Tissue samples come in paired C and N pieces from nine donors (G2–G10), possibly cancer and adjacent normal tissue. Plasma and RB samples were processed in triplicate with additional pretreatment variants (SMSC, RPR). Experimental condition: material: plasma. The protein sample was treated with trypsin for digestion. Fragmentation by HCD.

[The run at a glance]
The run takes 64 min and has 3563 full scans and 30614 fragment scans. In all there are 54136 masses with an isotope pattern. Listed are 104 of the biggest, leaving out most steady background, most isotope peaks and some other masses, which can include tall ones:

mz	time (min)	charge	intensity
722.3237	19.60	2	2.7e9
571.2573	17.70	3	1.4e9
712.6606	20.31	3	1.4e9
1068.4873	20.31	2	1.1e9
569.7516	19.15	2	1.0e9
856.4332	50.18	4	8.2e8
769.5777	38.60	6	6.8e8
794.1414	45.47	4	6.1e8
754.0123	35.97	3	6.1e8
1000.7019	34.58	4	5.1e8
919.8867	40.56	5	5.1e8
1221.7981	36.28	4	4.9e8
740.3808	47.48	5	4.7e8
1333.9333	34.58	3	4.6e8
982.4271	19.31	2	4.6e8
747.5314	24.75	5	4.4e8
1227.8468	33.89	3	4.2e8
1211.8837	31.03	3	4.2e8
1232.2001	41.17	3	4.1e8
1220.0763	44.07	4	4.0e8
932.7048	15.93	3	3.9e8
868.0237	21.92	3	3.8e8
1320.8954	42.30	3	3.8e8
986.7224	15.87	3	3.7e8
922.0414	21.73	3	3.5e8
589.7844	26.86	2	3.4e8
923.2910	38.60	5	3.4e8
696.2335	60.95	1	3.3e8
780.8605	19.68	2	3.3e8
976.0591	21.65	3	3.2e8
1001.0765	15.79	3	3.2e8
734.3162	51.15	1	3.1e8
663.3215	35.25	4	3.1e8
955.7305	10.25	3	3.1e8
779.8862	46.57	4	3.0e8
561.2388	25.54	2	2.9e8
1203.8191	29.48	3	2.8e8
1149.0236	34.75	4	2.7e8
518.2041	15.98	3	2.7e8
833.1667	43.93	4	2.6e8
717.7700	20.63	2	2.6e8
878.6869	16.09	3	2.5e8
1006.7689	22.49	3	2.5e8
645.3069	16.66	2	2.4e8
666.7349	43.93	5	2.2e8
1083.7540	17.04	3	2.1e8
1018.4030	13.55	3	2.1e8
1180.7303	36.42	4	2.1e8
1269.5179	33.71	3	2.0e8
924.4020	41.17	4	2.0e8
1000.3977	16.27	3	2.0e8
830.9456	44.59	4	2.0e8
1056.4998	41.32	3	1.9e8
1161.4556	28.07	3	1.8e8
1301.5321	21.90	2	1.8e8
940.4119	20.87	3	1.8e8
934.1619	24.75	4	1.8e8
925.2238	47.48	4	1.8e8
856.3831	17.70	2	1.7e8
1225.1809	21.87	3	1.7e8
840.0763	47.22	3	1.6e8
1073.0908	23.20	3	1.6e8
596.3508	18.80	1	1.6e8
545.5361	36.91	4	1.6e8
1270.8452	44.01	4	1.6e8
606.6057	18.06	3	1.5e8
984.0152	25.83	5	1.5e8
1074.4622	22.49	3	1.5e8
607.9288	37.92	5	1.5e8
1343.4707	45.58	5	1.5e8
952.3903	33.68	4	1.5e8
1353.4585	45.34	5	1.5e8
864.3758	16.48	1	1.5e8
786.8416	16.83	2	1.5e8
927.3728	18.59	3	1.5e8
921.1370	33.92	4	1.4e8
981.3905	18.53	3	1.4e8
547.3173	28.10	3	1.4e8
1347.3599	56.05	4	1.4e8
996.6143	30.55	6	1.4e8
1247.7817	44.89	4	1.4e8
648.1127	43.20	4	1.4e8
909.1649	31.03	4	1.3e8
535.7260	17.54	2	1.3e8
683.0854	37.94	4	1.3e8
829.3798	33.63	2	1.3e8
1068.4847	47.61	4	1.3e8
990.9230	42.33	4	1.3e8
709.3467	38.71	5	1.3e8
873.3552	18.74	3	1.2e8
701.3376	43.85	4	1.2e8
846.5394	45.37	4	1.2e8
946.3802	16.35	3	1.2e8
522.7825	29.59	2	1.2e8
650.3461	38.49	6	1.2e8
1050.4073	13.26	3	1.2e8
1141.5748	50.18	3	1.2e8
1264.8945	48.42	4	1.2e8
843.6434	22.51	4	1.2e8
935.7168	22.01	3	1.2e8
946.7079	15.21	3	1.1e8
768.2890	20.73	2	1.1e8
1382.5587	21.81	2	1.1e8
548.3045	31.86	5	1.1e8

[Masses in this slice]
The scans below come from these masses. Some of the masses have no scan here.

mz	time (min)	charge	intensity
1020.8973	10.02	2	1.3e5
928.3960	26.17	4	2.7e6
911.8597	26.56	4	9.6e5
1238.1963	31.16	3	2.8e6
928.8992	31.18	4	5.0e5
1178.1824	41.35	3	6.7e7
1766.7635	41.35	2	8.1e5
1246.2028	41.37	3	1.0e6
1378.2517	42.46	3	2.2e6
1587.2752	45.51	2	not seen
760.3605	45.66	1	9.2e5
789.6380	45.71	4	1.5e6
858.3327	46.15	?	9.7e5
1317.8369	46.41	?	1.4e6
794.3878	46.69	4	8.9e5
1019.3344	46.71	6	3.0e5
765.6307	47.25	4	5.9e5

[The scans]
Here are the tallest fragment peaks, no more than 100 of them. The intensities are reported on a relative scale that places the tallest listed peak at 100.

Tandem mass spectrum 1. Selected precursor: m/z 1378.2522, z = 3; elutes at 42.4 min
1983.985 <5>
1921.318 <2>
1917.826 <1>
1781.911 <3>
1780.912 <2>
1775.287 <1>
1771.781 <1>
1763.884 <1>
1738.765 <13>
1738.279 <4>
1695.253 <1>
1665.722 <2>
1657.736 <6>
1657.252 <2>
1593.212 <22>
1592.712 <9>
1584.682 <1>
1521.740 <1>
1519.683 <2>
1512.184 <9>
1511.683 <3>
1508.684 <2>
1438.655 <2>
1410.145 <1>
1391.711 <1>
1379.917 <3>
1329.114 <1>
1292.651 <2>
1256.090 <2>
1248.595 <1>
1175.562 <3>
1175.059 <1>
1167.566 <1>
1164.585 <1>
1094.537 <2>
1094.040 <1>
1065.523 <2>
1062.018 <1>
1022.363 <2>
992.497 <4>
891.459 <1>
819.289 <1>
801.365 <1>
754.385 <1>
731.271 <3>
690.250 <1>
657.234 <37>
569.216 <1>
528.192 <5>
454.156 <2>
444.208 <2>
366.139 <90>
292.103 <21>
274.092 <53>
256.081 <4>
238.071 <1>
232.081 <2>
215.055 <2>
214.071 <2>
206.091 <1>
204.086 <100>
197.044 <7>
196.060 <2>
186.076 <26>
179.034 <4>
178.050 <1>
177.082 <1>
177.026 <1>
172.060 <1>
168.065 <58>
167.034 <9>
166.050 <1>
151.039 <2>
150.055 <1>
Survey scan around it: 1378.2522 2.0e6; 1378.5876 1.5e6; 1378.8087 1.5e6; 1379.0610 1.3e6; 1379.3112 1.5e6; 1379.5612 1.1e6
Rank 1: DLQSLEDILHQVEN[Glycan:HexNAc4Hex5Fuc1NeuAc2]K isolated at M+1 (90%)
Ion assignments:
754.385: y6
444.208: b4
801.365: b7
1164.585: b10
1292.651: b11
1391.711: b12
168.065: HexNAc-2H2O
186.076: HexNAc-H2O
204.086: HexNAc
274.092: NeuAc-H2O
292.103: NeuAc
366.139: HexHexNAc
528.192: Hex2HexNAc
657.234: HexHexNAcNeuAc
992.497: Y1(2+)
1065.523: Y1+Fuc(2+)
1094.040: Y2(2+)
1175.059: Y3(2+)
1256.090: Y4(2+)
1780.912: Y0
1983.985: Y1
1094.537: Y2(2+) iso1
1175.562: Y3(2+) iso1
1781.911: Y0 iso1

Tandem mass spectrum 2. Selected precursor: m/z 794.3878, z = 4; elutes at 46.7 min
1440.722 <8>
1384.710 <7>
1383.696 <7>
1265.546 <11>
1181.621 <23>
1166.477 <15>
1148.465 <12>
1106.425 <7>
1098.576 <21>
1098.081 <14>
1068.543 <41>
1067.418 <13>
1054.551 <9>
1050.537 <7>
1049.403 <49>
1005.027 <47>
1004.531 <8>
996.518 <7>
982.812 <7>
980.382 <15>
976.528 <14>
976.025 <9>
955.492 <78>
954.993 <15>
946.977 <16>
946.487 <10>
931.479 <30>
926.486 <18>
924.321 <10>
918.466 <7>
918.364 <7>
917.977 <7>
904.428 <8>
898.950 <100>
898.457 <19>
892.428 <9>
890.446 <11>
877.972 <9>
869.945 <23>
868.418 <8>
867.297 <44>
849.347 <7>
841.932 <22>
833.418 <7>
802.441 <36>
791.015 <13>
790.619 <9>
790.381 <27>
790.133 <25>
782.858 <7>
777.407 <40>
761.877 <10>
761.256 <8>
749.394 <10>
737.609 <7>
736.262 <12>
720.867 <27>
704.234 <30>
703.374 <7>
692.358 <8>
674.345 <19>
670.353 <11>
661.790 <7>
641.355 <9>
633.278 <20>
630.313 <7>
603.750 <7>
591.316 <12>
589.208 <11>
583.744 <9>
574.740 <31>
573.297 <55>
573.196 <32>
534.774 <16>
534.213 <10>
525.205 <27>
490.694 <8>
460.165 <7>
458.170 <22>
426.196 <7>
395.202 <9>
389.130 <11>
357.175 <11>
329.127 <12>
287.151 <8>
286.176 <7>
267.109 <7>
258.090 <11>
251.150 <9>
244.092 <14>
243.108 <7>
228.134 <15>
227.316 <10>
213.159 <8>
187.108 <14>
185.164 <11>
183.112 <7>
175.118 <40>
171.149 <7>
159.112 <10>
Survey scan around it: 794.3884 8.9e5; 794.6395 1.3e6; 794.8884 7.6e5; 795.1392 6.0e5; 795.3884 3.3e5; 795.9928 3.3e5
Rank 1: MPC[Carbamidomethyl]AEDYLSVVLNQ[Deamidated]LC[Carbamidomethyl]VLHEKTPVSDR (55%) or MPC[Carbamidomethyl]AEDYLSVVLN[Deamidated]QLC[Carbamidomethyl]VLHEKTPVSDR (25%) or PMC[Carbamidomethyl]AEDYLSVVLNQ[Deamidated]LC[Carbamidomethyl]VLHEKTPVSDR (20%)
Ion assignments (top candidate):
175.118: y1
573.297: y5
287.151: y5(2+)
674.345: y6
802.441: y7
931.479: y8
1068.543: y9
534.774: y9(2+)
1181.621: y10
591.316: y10(2+)
1440.722: y12
720.867: y12(2+)
777.407: y13(2+)
841.932: y14(2+)
898.950: y15(2+)
955.492: y16(2+)
1005.027: y17(2+)
670.353: y17(3+)
1054.551: y18(2+)
703.374: y18(3+)
1098.081: y19(2+)
982.812: y25(3+)
389.130: b3
460.165: b4
589.208: b5
704.234: b6
867.297: b7
980.382: b8
1067.418: b9
1166.477: b10
1265.546: b11
1050.537: y9-H2O
833.418: y14-NH3(2+)
946.487: y16-H2O(2+)
946.977: y16-NH3(2+)
996.518: y17-NH3(2+)
1384.710: y24-H2O(2+)
1049.403: b9-H2O
1148.465: b10-H2O
790.133: parent-NH3(4+)
159.112: internal SV-CO
185.164: internal VL-CO
187.108: internal SV
213.159: internal VL
228.134: internal LN
244.092: internal NQ[Deamidated]
251.150: internal LH
258.090: internal PC[Carbamidomethyl]
267.109: internal HE
286.176: internal SVV
329.127: internal PC[Carbamidomethyl]A
357.175: internal LNQ[Deamidated]
395.202: internal HEK
458.170: internal PC[Carbamidomethyl]AE
573.196: internal PC[Carbamidomethyl]AED
736.262: internal PC[Carbamidomethyl]AEDY
790.381: parent-NH3(4+) iso1
1098.576: y19(2+) iso1

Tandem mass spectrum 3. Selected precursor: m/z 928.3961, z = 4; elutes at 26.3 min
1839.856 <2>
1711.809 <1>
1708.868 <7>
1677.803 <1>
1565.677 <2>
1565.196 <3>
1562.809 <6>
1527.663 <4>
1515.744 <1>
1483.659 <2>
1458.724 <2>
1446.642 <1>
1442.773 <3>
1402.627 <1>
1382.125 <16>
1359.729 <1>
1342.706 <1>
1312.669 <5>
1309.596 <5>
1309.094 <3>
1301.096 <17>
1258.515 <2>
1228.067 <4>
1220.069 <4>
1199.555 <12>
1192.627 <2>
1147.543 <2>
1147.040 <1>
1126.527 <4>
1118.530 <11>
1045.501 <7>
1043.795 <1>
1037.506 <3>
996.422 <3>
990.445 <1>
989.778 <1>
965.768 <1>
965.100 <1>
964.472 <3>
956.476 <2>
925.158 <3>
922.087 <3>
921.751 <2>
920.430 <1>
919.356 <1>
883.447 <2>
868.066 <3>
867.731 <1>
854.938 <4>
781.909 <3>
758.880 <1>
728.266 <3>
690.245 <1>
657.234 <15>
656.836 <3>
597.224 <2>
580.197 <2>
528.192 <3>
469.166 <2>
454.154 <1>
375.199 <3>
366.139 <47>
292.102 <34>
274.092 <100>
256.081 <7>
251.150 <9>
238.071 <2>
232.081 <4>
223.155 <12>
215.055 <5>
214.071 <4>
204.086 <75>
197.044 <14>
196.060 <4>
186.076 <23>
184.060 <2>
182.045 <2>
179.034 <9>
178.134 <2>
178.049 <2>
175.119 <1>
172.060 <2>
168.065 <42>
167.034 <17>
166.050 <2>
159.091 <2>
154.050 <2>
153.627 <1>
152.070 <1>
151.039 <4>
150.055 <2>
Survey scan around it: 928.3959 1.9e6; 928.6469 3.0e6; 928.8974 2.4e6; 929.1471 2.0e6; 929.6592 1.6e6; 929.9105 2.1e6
Rank 1: no reliable match

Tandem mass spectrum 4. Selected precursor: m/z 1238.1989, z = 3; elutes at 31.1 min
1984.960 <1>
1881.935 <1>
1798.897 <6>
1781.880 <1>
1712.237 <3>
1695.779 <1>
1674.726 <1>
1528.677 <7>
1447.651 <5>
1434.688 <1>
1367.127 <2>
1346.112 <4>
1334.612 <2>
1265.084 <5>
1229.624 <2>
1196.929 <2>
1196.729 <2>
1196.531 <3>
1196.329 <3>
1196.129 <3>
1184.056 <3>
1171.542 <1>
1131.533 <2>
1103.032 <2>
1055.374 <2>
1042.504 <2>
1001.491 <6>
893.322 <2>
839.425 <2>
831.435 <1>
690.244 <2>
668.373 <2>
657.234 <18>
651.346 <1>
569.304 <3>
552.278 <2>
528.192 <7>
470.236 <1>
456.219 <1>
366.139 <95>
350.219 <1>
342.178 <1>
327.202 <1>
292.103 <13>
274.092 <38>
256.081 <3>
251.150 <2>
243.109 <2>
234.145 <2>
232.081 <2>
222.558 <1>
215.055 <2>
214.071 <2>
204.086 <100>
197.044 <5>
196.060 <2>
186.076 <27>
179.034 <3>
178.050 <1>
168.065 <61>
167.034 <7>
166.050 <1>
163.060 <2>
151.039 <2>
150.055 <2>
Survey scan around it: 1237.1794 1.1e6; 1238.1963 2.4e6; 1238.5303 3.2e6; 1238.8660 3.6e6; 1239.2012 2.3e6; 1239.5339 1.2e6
Rank 1: VNQNLVYESGSLN[Glycan:HexNAc4Hex5NeuAc1]FSK (90%)
Ion assignments:
234.145: y2
839.425: y8
1131.533: y10
342.178: b3
456.219: b4
569.304: b5
668.373: b6
831.435: b7
552.278: b5-NH3
651.346: b6-NH3
168.065: HexNAc-2H2O
186.076: HexNAc-H2O
204.086: HexNAc
274.092: NeuAc-H2O
292.103: NeuAc
366.139: HexHexNAc
528.192: Hex2HexNAc
657.234: HexHexNAcNeuAc
1001.491: Y1(2+)
1103.032: Y2(2+)
1184.056: Y3(2+)
1265.084: Y4(2+)
1346.112: Y5(2+)
1798.897: Y0
243.109: internal NQ
327.202: internal NLV
470.236: internal NQNL

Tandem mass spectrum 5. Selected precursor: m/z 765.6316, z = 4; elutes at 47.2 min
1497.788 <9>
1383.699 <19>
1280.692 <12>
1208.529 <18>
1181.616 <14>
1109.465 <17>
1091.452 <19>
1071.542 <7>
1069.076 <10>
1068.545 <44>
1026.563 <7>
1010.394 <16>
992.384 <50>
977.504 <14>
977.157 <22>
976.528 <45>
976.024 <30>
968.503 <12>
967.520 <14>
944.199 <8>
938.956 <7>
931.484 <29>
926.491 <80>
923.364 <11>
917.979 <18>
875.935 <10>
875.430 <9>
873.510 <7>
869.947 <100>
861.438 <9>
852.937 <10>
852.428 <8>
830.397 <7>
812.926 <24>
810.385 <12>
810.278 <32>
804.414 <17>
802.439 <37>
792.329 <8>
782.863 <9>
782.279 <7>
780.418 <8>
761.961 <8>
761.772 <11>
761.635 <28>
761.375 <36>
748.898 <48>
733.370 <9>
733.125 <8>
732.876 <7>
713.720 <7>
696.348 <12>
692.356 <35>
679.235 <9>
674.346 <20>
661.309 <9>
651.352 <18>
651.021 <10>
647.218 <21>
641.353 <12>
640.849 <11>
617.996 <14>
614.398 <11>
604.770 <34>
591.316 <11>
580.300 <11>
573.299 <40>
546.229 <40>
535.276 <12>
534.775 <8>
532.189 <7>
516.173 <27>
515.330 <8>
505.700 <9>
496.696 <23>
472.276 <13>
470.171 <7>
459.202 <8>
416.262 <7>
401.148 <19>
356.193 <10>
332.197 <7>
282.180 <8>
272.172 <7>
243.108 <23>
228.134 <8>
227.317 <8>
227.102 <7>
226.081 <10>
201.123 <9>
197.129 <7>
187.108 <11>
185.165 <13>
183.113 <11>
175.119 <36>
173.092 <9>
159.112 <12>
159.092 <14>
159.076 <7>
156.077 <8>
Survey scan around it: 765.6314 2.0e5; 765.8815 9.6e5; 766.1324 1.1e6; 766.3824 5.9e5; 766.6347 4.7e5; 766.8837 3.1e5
Rank 1: MPCAEDYLSVVLNQLCVLHEKTPVSDR (95%)
Ion assignments:
175.119: y1
573.299: y5
674.346: y6
802.439: y7
931.484: y8
1068.545: y9
534.775: y9(2+)
1181.616: y10
591.316: y10(2+)
1280.692: y11
640.849: y11(2+)
1383.699: y12
692.356: y12(2+)
748.898: y13(2+)
812.926: y14(2+)
869.947: y15(2+)
580.300: y15(3+)
926.491: y16(2+)
617.996: y16(3+)
976.024: y17(2+)
651.021: y17(3+)
1069.076: y19(2+)
532.189: b5
647.218: b6
810.278: b7
923.364: b8
1010.394: b9
1109.465: b10
1208.529: b11
804.414: y14-NH3(2+)
861.438: y15-NH3(2+)
917.979: y16-NH3(2+)
967.520: y17-NH3(2+)
992.384: b9-H2O
1091.452: b10-H2O
782.279: a7
761.375: parent-NH3(4+)
159.112: internal SV-CO
183.113: internal LS-H2O
187.108: internal SV
197.129: internal PV
201.123: internal LS
228.134: internal LN
243.108: internal NQ
356.193: internal LNQ
401.148: internal PCAE
459.202: internal NQLC
516.173: internal PCAED
679.235: internal PCAEDY
641.353: y11(2+) iso1
651.352: y17(3+) iso1
976.528: y17(2+) iso1

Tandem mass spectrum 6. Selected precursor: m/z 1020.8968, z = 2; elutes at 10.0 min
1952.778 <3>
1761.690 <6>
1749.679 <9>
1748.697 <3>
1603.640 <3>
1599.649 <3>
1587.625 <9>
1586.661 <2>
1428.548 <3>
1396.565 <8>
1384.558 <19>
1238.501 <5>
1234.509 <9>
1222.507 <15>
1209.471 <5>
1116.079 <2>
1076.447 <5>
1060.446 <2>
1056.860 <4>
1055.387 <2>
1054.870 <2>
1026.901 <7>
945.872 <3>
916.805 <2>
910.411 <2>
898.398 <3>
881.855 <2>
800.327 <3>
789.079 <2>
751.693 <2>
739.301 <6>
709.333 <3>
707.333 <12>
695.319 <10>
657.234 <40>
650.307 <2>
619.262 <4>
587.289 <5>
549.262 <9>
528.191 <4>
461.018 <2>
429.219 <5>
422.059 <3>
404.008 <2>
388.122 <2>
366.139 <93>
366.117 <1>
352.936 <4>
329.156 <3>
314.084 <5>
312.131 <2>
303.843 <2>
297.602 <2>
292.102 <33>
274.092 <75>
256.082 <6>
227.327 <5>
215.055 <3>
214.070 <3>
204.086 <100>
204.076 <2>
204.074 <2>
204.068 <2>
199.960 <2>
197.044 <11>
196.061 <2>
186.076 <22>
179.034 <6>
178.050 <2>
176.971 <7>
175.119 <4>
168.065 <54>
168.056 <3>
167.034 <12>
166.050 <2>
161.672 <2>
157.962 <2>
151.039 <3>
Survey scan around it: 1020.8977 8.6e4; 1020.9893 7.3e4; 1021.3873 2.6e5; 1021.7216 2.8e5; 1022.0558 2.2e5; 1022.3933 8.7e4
Rank 1: none found

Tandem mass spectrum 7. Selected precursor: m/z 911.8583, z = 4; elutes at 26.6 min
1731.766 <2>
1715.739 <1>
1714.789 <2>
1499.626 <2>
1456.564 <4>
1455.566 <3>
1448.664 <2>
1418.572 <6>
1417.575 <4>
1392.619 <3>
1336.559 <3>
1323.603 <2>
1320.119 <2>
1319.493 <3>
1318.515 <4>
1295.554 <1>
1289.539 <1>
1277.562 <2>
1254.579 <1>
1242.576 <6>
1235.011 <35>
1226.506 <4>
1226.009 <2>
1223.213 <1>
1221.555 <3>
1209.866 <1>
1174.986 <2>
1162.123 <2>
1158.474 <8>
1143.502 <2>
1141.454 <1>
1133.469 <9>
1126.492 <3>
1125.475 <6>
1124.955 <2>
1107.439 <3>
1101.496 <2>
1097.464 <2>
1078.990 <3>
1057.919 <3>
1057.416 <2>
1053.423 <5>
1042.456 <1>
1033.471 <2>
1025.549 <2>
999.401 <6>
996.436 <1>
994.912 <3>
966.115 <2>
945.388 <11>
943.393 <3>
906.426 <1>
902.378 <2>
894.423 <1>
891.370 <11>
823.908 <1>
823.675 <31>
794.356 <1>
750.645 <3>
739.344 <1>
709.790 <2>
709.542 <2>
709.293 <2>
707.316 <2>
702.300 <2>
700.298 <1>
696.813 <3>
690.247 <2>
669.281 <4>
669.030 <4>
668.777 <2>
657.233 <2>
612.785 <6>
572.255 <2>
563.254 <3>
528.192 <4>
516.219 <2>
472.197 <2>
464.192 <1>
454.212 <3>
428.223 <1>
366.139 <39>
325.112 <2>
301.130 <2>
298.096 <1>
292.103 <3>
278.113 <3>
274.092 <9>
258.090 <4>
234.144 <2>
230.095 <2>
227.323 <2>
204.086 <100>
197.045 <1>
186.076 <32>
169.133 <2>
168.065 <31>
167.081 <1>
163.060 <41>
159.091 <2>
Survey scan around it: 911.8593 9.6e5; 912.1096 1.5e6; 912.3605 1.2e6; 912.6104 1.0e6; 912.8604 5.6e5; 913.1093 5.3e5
Rank 1: YNWSFIHC[Carbamidomethyl]PAC[Carbamidomethyl]QC[Carbamidomethyl]NGHSK plus an N-glycan near 1378 Da; its composition is open (90%)
Ion assignments:
234.144: y2
428.223: y4
702.300: y6
1158.474: y10
1318.515: y11
1455.566: y12
994.912: y16(2+)
278.113: b2
464.192: b3
1141.454: y10-NH3
794.356: b6-NH3
1418.572: b11-H2O
709.790: b11-H2O(2+)
168.065: HexNAc-2H2O
186.076: HexNAc-H2O
204.086: HexNAc
366.139: HexHexNAc
528.192: Hex2HexNAc
668.777: Y2(4+)
709.293: Y3(4+)
823.675: Y1(3+)
891.370: Y2(3+)
945.388: Y3(3+)
999.401: Y4(3+)
1053.423: Y5(3+)
1133.469: Y0(2+)
1235.011: Y1(2+)
1336.559: Y2(2+)
1417.575: Y3(2+)
230.095: internal C[Carbamidomethyl]P-CO
258.090: internal C[Carbamidomethyl]P
298.096: internal HC[Carbamidomethyl]
301.130: internal NW
159.091: imm(W)
669.030: Y2(4+) iso1
669.281: Y2(4+) iso2
709.542: Y3(4+) iso1
1456.564: y12 iso1

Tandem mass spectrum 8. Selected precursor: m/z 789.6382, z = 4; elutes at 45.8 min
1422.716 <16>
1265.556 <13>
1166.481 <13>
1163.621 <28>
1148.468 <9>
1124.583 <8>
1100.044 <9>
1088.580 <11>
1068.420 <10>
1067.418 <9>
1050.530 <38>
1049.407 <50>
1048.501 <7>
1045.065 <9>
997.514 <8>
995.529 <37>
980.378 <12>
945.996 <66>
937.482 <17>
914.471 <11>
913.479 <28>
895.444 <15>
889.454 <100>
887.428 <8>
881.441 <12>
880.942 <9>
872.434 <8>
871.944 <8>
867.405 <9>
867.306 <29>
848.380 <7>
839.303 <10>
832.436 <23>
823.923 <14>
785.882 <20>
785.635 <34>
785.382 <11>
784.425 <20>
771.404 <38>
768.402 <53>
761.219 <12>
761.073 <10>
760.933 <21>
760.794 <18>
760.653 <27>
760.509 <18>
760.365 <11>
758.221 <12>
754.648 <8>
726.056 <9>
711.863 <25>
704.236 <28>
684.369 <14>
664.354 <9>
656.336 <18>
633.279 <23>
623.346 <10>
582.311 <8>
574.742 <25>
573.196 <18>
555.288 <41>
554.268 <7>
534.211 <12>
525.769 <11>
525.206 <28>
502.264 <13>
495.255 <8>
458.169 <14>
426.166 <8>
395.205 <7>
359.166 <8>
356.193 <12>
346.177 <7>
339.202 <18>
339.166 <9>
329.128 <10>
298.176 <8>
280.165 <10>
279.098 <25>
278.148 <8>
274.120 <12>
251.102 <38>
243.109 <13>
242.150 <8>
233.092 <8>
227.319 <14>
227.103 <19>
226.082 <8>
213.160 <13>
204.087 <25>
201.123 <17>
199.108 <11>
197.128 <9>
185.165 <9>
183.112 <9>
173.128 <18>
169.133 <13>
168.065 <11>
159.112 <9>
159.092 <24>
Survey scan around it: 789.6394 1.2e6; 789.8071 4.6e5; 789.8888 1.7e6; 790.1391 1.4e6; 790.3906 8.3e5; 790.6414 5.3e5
Rank 1: MPC[Carbamidomethyl]AEDYLSVVLNQLC[Carbamidomethyl]VLHEKTPVSD[Dehydrated]R (70%) or MPC[Carbamidomethyl]AEDYLSVVLNQLC[Carbamidomethyl]VLHEKTPVS[Dehydrated]DR (15%)
The peaks do not settle the modification site.
Ion assignments (top candidate):
359.166: y3
555.288: y5
278.148: y5(2+)
656.336: y6
784.425: y7
913.479: y8
1050.530: y9
525.769: y9(2+)
1163.621: y10
582.311: y10(2+)
1422.716: y12
711.863: y12(2+)
768.402: y13(2+)
832.436: y14(2+)
889.454: y15(2+)
945.996: y16(2+)
995.529: y17(2+)
1045.065: y18(2+)
1088.580: y19(2+)
726.056: y19(3+)
704.236: b6
867.306: b7
980.378: b8
1067.418: b9
1166.481: b10
1265.556: b11
823.923: y14-NH3(2+)
880.942: y15-NH3(2+)
937.482: y16-NH3(2+)
1049.407: b9-H2O
1148.468: b10-H2O
839.303: a7
785.382: parent-NH3(4+)
169.133: internal PV-CO
173.128: internal LS-CO
183.112: internal LS-H2O
185.165: internal VL-CO
197.128: internal PV
199.108: internal TP
201.123: internal LS
213.160: internal VL
242.150: internal QL
243.109: internal NQ
251.102: internal DY-CO
274.120: internal LC[Carbamidomethyl]
279.098: internal DY
280.165: internal TPV-H2O
298.176: internal TPV
329.128: internal PC[Carbamidomethyl]A
356.193: internal LNQ
395.205: internal HEK
458.169: internal PC[Carbamidomethyl]AE
573.196: internal PC[Carbamidomethyl]AED
785.635: parent-NH3(4+) iso1
785.882: parent-NH3(4+) iso2
881.441: y15-NH3(2+) iso1
1068.420: b9 iso1

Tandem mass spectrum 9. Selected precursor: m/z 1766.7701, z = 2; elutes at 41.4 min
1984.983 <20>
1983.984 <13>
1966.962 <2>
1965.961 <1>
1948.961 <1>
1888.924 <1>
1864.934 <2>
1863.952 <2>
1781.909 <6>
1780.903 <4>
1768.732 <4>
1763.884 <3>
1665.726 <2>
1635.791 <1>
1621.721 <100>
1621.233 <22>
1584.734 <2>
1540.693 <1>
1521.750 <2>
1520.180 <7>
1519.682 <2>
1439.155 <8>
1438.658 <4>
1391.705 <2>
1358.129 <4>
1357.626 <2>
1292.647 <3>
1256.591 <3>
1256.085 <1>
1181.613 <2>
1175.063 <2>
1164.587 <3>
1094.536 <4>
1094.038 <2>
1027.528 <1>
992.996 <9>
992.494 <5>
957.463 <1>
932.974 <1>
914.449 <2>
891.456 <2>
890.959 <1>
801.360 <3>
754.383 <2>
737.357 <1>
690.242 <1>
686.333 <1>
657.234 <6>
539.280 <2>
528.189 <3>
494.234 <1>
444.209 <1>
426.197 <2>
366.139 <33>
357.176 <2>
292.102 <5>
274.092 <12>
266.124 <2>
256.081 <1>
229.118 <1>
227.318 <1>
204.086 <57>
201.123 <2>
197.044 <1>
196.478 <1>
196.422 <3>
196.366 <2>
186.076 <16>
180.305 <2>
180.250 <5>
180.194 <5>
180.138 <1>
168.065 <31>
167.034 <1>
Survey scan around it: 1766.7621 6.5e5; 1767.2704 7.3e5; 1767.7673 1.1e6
Rank 1: DLQSLEDILHQVEN[Glycan:HexNAc4Hex4NeuAc1]K (90%)
Ion assignments:
754.383: y6
229.118: b2
357.176: b3
444.209: b4
686.333: b6
801.360: b7
914.449: b8
1027.528: b9
1164.587: b10
1292.647: b11
1391.705: b12
737.357: y6-NH3
426.197: b4-H2O
539.280: b5-H2O
201.123: a2
168.065: HexNAc-2H2O
186.076: HexNAc-H2O
204.086: HexNAc
274.092: NeuAc-H2O
292.102: NeuAc
366.139: HexHexNAc
528.189: Hex2HexNAc
657.234: HexHexNAcNeuAc
890.959: Y0(2+)
992.494: Y1(2+)
1094.038: Y2(2+)
1175.063: Y3(2+)
1256.085: Y4(2+)
1780.903: Y0
1983.984: Y1
266.124: internal HQ
494.234: internal HQVE
891.456: Y0(2+) iso1
992.996: Y1(2+) iso1
1094.536: Y2(2+) iso1
1256.591: Y4(2+) iso1
1781.909: Y0 iso1
1984.983: Y1 iso1

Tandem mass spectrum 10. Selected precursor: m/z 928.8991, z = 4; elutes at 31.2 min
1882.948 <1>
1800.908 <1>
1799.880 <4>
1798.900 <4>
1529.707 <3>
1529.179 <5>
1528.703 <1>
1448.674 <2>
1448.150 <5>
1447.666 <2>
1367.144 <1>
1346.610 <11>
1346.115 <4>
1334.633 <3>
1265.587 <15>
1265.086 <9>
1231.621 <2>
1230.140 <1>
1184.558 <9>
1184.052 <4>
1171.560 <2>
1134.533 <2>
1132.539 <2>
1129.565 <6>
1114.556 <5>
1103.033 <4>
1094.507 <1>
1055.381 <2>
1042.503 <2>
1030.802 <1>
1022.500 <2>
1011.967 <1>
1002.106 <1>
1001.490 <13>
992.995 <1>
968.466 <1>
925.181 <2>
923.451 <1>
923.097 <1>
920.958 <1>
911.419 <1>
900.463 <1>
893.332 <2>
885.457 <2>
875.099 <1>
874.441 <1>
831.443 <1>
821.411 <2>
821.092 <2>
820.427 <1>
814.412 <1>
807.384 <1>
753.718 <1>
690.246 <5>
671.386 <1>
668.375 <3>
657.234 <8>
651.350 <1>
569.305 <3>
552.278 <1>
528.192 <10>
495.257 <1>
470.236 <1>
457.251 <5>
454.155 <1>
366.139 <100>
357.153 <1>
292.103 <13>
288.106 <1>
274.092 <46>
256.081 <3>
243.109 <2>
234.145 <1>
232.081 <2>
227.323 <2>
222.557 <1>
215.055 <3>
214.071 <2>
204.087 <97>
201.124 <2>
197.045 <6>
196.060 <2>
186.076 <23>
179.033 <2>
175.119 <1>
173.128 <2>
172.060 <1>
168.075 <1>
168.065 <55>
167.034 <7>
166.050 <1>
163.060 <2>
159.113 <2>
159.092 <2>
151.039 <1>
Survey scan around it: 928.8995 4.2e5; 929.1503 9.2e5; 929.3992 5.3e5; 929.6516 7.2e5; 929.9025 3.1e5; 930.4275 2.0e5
Rank 1: VNQNLVYESGSLN[Glycan:HexNAc4Hex5NeuAc1]FSK (90%)
Ion assignments:
234.145: y2
495.257: y4
968.466: y9
569.305: b5
668.375: b6
831.443: b7
821.411: y8-H2O
552.278: b5-NH3
651.350: b6-NH3
814.412: b7-NH3
168.065: HexNAc-2H2O
186.076: HexNAc-H2O
204.087: HexNAc
274.092: NeuAc-H2O
292.103: NeuAc
366.139: HexHexNAc
528.192: Hex2HexNAc
657.234: HexHexNAcNeuAc
1001.490: Y1(2+)
1103.033: Y2(2+)
1184.052: Y3(2+)
1265.086: Y4(2+)
1346.115: Y5(2+)
1798.900: Y0
173.128: internal SL-CO
201.124: internal SL
243.109: internal NQ
357.153: internal NQN
470.236: internal NQNL
1184.558: Y3(2+) iso1
1265.587: Y4(2+) iso1
1346.610: Y5(2+) iso1

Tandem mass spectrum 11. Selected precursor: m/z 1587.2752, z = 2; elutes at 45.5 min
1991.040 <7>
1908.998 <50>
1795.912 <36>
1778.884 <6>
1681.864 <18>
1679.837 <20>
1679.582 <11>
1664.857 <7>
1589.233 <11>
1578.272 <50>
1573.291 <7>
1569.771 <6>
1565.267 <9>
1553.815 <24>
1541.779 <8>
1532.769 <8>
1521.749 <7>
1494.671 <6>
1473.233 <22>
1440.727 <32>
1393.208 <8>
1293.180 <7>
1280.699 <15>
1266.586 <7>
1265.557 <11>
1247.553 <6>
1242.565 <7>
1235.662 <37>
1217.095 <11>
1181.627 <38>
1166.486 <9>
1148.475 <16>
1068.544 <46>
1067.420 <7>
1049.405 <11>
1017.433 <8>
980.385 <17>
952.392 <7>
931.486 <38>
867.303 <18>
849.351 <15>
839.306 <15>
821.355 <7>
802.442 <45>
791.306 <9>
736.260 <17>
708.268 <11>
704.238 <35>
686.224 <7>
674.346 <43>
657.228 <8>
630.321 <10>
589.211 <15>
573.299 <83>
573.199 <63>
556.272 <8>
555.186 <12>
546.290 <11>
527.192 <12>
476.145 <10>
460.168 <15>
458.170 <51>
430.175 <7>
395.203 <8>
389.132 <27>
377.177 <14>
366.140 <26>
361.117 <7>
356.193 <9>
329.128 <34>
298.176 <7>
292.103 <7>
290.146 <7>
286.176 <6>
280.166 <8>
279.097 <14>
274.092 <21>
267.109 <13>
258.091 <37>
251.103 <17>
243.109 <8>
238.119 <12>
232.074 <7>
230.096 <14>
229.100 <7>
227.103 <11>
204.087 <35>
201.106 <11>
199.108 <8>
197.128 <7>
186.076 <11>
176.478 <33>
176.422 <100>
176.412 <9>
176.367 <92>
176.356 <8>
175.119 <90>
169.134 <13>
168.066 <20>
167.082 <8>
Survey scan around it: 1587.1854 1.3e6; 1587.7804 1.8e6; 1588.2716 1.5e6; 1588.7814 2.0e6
Relative to scan 5, the neutral mass is about 114.04 Da heavier. Recurring here: scan 5's y1, y5, y6, y7, y8, y9, y10 and y11.
Rank 1: MPC[Carbamidomethyl]AEDYLSVVLNQLC[Carbamidomethyl]VLHEKTPVSDR (99%)
Ion assignments:
175.119: y1
290.146: y2
377.177: y3
573.299: y5
674.346: y6
802.442: y7
931.486: y8
1068.544: y9
1181.627: y10
1280.699: y11
1440.727: y12
1553.815: y13
1681.864: y14
1795.912: y15
1908.998: y16
1235.662: y21(2+)
1293.180: y22(2+)
1393.208: y24(2+)
1473.233: y25(2+)
1521.749: y26(2+)
229.100: b2
389.132: b3
460.168: b4
589.211: b5
704.238: b6
867.303: b7
980.385: b8
1067.420: b9
1166.486: b10
1265.557: b11
556.272: y5-NH3
1664.857: y14-NH3
1778.884: y15-NH3
1991.040: y17-NH3
686.224: b6-H2O
1049.405: b9-H2O
1148.475: b10-H2O
1247.553: b11-H2O
201.106: a2
839.306: a7
952.392: a8
1578.272: parent-H2O(2+)
169.134: internal PV-CO
197.128: internal PV
199.108: internal TP
230.096: internal PC[Carbamidomethyl]-CO
232.074: internal C[Carbamidomethyl]A
243.109: internal NQ
251.103: internal DY-CO
258.091: internal PC[Carbamidomethyl]
267.109: internal HE
279.097: internal DY
280.166: internal TPV-H2O
286.176: internal SVV
298.176: internal TPV
329.128: internal PC[Carbamidomethyl]A
356.193: internal LNQ
361.117: internal C[Carbamidomethyl]AE
395.203: internal HEK
458.170: internal PC[Carbamidomethyl]AE
476.145: internal C[Carbamidomethyl]AED
573.199: internal PC[Carbamidomethyl]AED
736.260: internal PC[Carbamidomethyl]AEDY

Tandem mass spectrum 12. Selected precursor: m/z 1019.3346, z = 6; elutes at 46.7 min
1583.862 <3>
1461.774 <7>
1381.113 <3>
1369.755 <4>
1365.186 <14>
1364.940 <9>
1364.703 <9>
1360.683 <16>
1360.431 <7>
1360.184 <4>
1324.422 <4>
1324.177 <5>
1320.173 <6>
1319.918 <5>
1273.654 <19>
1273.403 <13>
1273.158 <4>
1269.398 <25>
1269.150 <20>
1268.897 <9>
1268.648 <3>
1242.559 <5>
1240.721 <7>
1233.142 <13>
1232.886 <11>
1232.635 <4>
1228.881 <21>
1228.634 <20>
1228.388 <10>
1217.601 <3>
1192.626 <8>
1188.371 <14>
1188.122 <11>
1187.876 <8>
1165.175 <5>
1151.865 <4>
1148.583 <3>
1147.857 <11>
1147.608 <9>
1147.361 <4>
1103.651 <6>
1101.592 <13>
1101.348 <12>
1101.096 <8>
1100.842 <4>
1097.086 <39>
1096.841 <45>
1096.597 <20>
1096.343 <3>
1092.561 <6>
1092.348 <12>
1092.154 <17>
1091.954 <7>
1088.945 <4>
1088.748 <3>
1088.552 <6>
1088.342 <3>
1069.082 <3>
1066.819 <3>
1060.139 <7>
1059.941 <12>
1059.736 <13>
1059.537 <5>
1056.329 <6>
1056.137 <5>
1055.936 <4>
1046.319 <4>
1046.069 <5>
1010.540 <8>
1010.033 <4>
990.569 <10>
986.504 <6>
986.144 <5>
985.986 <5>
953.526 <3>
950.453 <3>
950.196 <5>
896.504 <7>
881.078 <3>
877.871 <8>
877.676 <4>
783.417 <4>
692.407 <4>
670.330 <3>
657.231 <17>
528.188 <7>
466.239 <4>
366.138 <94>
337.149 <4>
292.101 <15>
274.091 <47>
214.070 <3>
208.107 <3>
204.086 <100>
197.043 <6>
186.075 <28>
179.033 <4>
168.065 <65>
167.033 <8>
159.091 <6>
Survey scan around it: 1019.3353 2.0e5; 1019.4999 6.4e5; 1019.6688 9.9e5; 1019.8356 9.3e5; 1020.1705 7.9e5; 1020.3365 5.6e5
Rank 1: not identified

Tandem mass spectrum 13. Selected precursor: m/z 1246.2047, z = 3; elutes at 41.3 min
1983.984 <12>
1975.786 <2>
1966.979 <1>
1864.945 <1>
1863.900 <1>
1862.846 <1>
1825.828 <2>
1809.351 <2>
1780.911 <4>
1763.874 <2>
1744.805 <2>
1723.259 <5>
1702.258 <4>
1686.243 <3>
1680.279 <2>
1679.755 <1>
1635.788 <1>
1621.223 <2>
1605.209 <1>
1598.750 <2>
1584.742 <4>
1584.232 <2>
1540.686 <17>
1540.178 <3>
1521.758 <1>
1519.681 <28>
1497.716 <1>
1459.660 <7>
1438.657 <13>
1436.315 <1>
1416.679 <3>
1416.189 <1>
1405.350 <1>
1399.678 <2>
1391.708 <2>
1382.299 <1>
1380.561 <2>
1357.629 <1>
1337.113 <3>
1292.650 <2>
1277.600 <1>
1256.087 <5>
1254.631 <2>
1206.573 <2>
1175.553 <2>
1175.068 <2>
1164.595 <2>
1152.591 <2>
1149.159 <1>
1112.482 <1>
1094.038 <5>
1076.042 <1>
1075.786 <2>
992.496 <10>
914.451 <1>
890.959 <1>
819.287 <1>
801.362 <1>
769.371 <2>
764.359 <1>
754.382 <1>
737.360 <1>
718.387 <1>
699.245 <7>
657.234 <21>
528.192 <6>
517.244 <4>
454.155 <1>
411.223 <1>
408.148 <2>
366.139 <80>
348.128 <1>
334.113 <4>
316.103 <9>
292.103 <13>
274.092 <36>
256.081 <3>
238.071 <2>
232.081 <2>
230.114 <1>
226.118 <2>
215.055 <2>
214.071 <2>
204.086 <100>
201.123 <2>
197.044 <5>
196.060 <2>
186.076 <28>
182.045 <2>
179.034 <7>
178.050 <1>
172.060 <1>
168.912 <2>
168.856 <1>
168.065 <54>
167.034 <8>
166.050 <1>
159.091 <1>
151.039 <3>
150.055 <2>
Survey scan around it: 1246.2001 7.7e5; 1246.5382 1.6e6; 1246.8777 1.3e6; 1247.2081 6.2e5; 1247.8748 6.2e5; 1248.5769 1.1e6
Rank 1: DLQSLEDILHQVEN[Glycan:HexNAc5Hex4NeuAc1]K isolated at M+1 (90%)
Ion assignments:
754.382: y6
801.362: b7
914.451: b8
1164.595: b10
1292.650: b11
1391.708: b12
737.360: y6-NH3
201.123: a2
168.065: HexNAc-2H2O
186.076: HexNAc-H2O
204.086: HexNAc
274.092: NeuAc-H2O
292.103: NeuAc
366.139: HexHexNAc
528.192: Hex2HexNAc
657.234: HexHexNAcNeuAc
890.959: Y0(2+)
992.496: Y1(2+)
1094.038: Y2(2+)
1175.068: Y3(2+)
1256.087: Y4(2+)
1337.113: Y5(2+)
1780.911: Y0
1983.984: Y1

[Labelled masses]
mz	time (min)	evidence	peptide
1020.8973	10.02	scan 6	not assigned
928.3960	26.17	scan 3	not assigned
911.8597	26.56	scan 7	YNWSFIHC[Carbamidomethyl]PAC[Carbamidomethyl]QC[Carbamidomethyl]NGHSK plus an N-glycan near 1378 Da; its composition is open
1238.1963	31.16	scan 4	VNQNLVYESGSLN[Glycan:HexNAc4Hex5NeuAc1]FSK
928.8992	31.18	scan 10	VNQNLVYESGSLN[Glycan:HexNAc4Hex5NeuAc1]FSK
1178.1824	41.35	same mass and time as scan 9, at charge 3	DLQSLEDILHQVEN[Glycan:HexNAc4Hex4NeuAc1]K
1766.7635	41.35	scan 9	DLQSLEDILHQVEN[Glycan:HexNAc4Hex4NeuAc1]K
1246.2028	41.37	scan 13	DLQSLEDILHQVEN[Glycan:HexNAc5Hex4NeuAc1]K isolated at M+1
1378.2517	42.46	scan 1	DLQSLEDILHQVEN[Glycan:HexNAc4Hex5Fuc1NeuAc2]K isolated at M+1
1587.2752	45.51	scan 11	MPC[Carbamidomethyl]AEDYLSVVLNQLC[Carbamidomethyl]VLHEKTPVSDR
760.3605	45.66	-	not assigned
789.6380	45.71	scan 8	MPC[Carbamidomethyl]AEDYLSVVLNQLC[Carbamidomethyl]VLHEKTPVSD[Dehydrated]R (site uncertain)
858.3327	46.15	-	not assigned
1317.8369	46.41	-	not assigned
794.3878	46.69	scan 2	MPC[Carbamidomethyl]AEDYLSVVLNQ[Deamidated]LC[Carbamidomethyl]VLHEKTPVSDR (uncertain)
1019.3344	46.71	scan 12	not assigned
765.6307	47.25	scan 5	MPCAEDYLSVVLNQLCVLHEKTPVSDR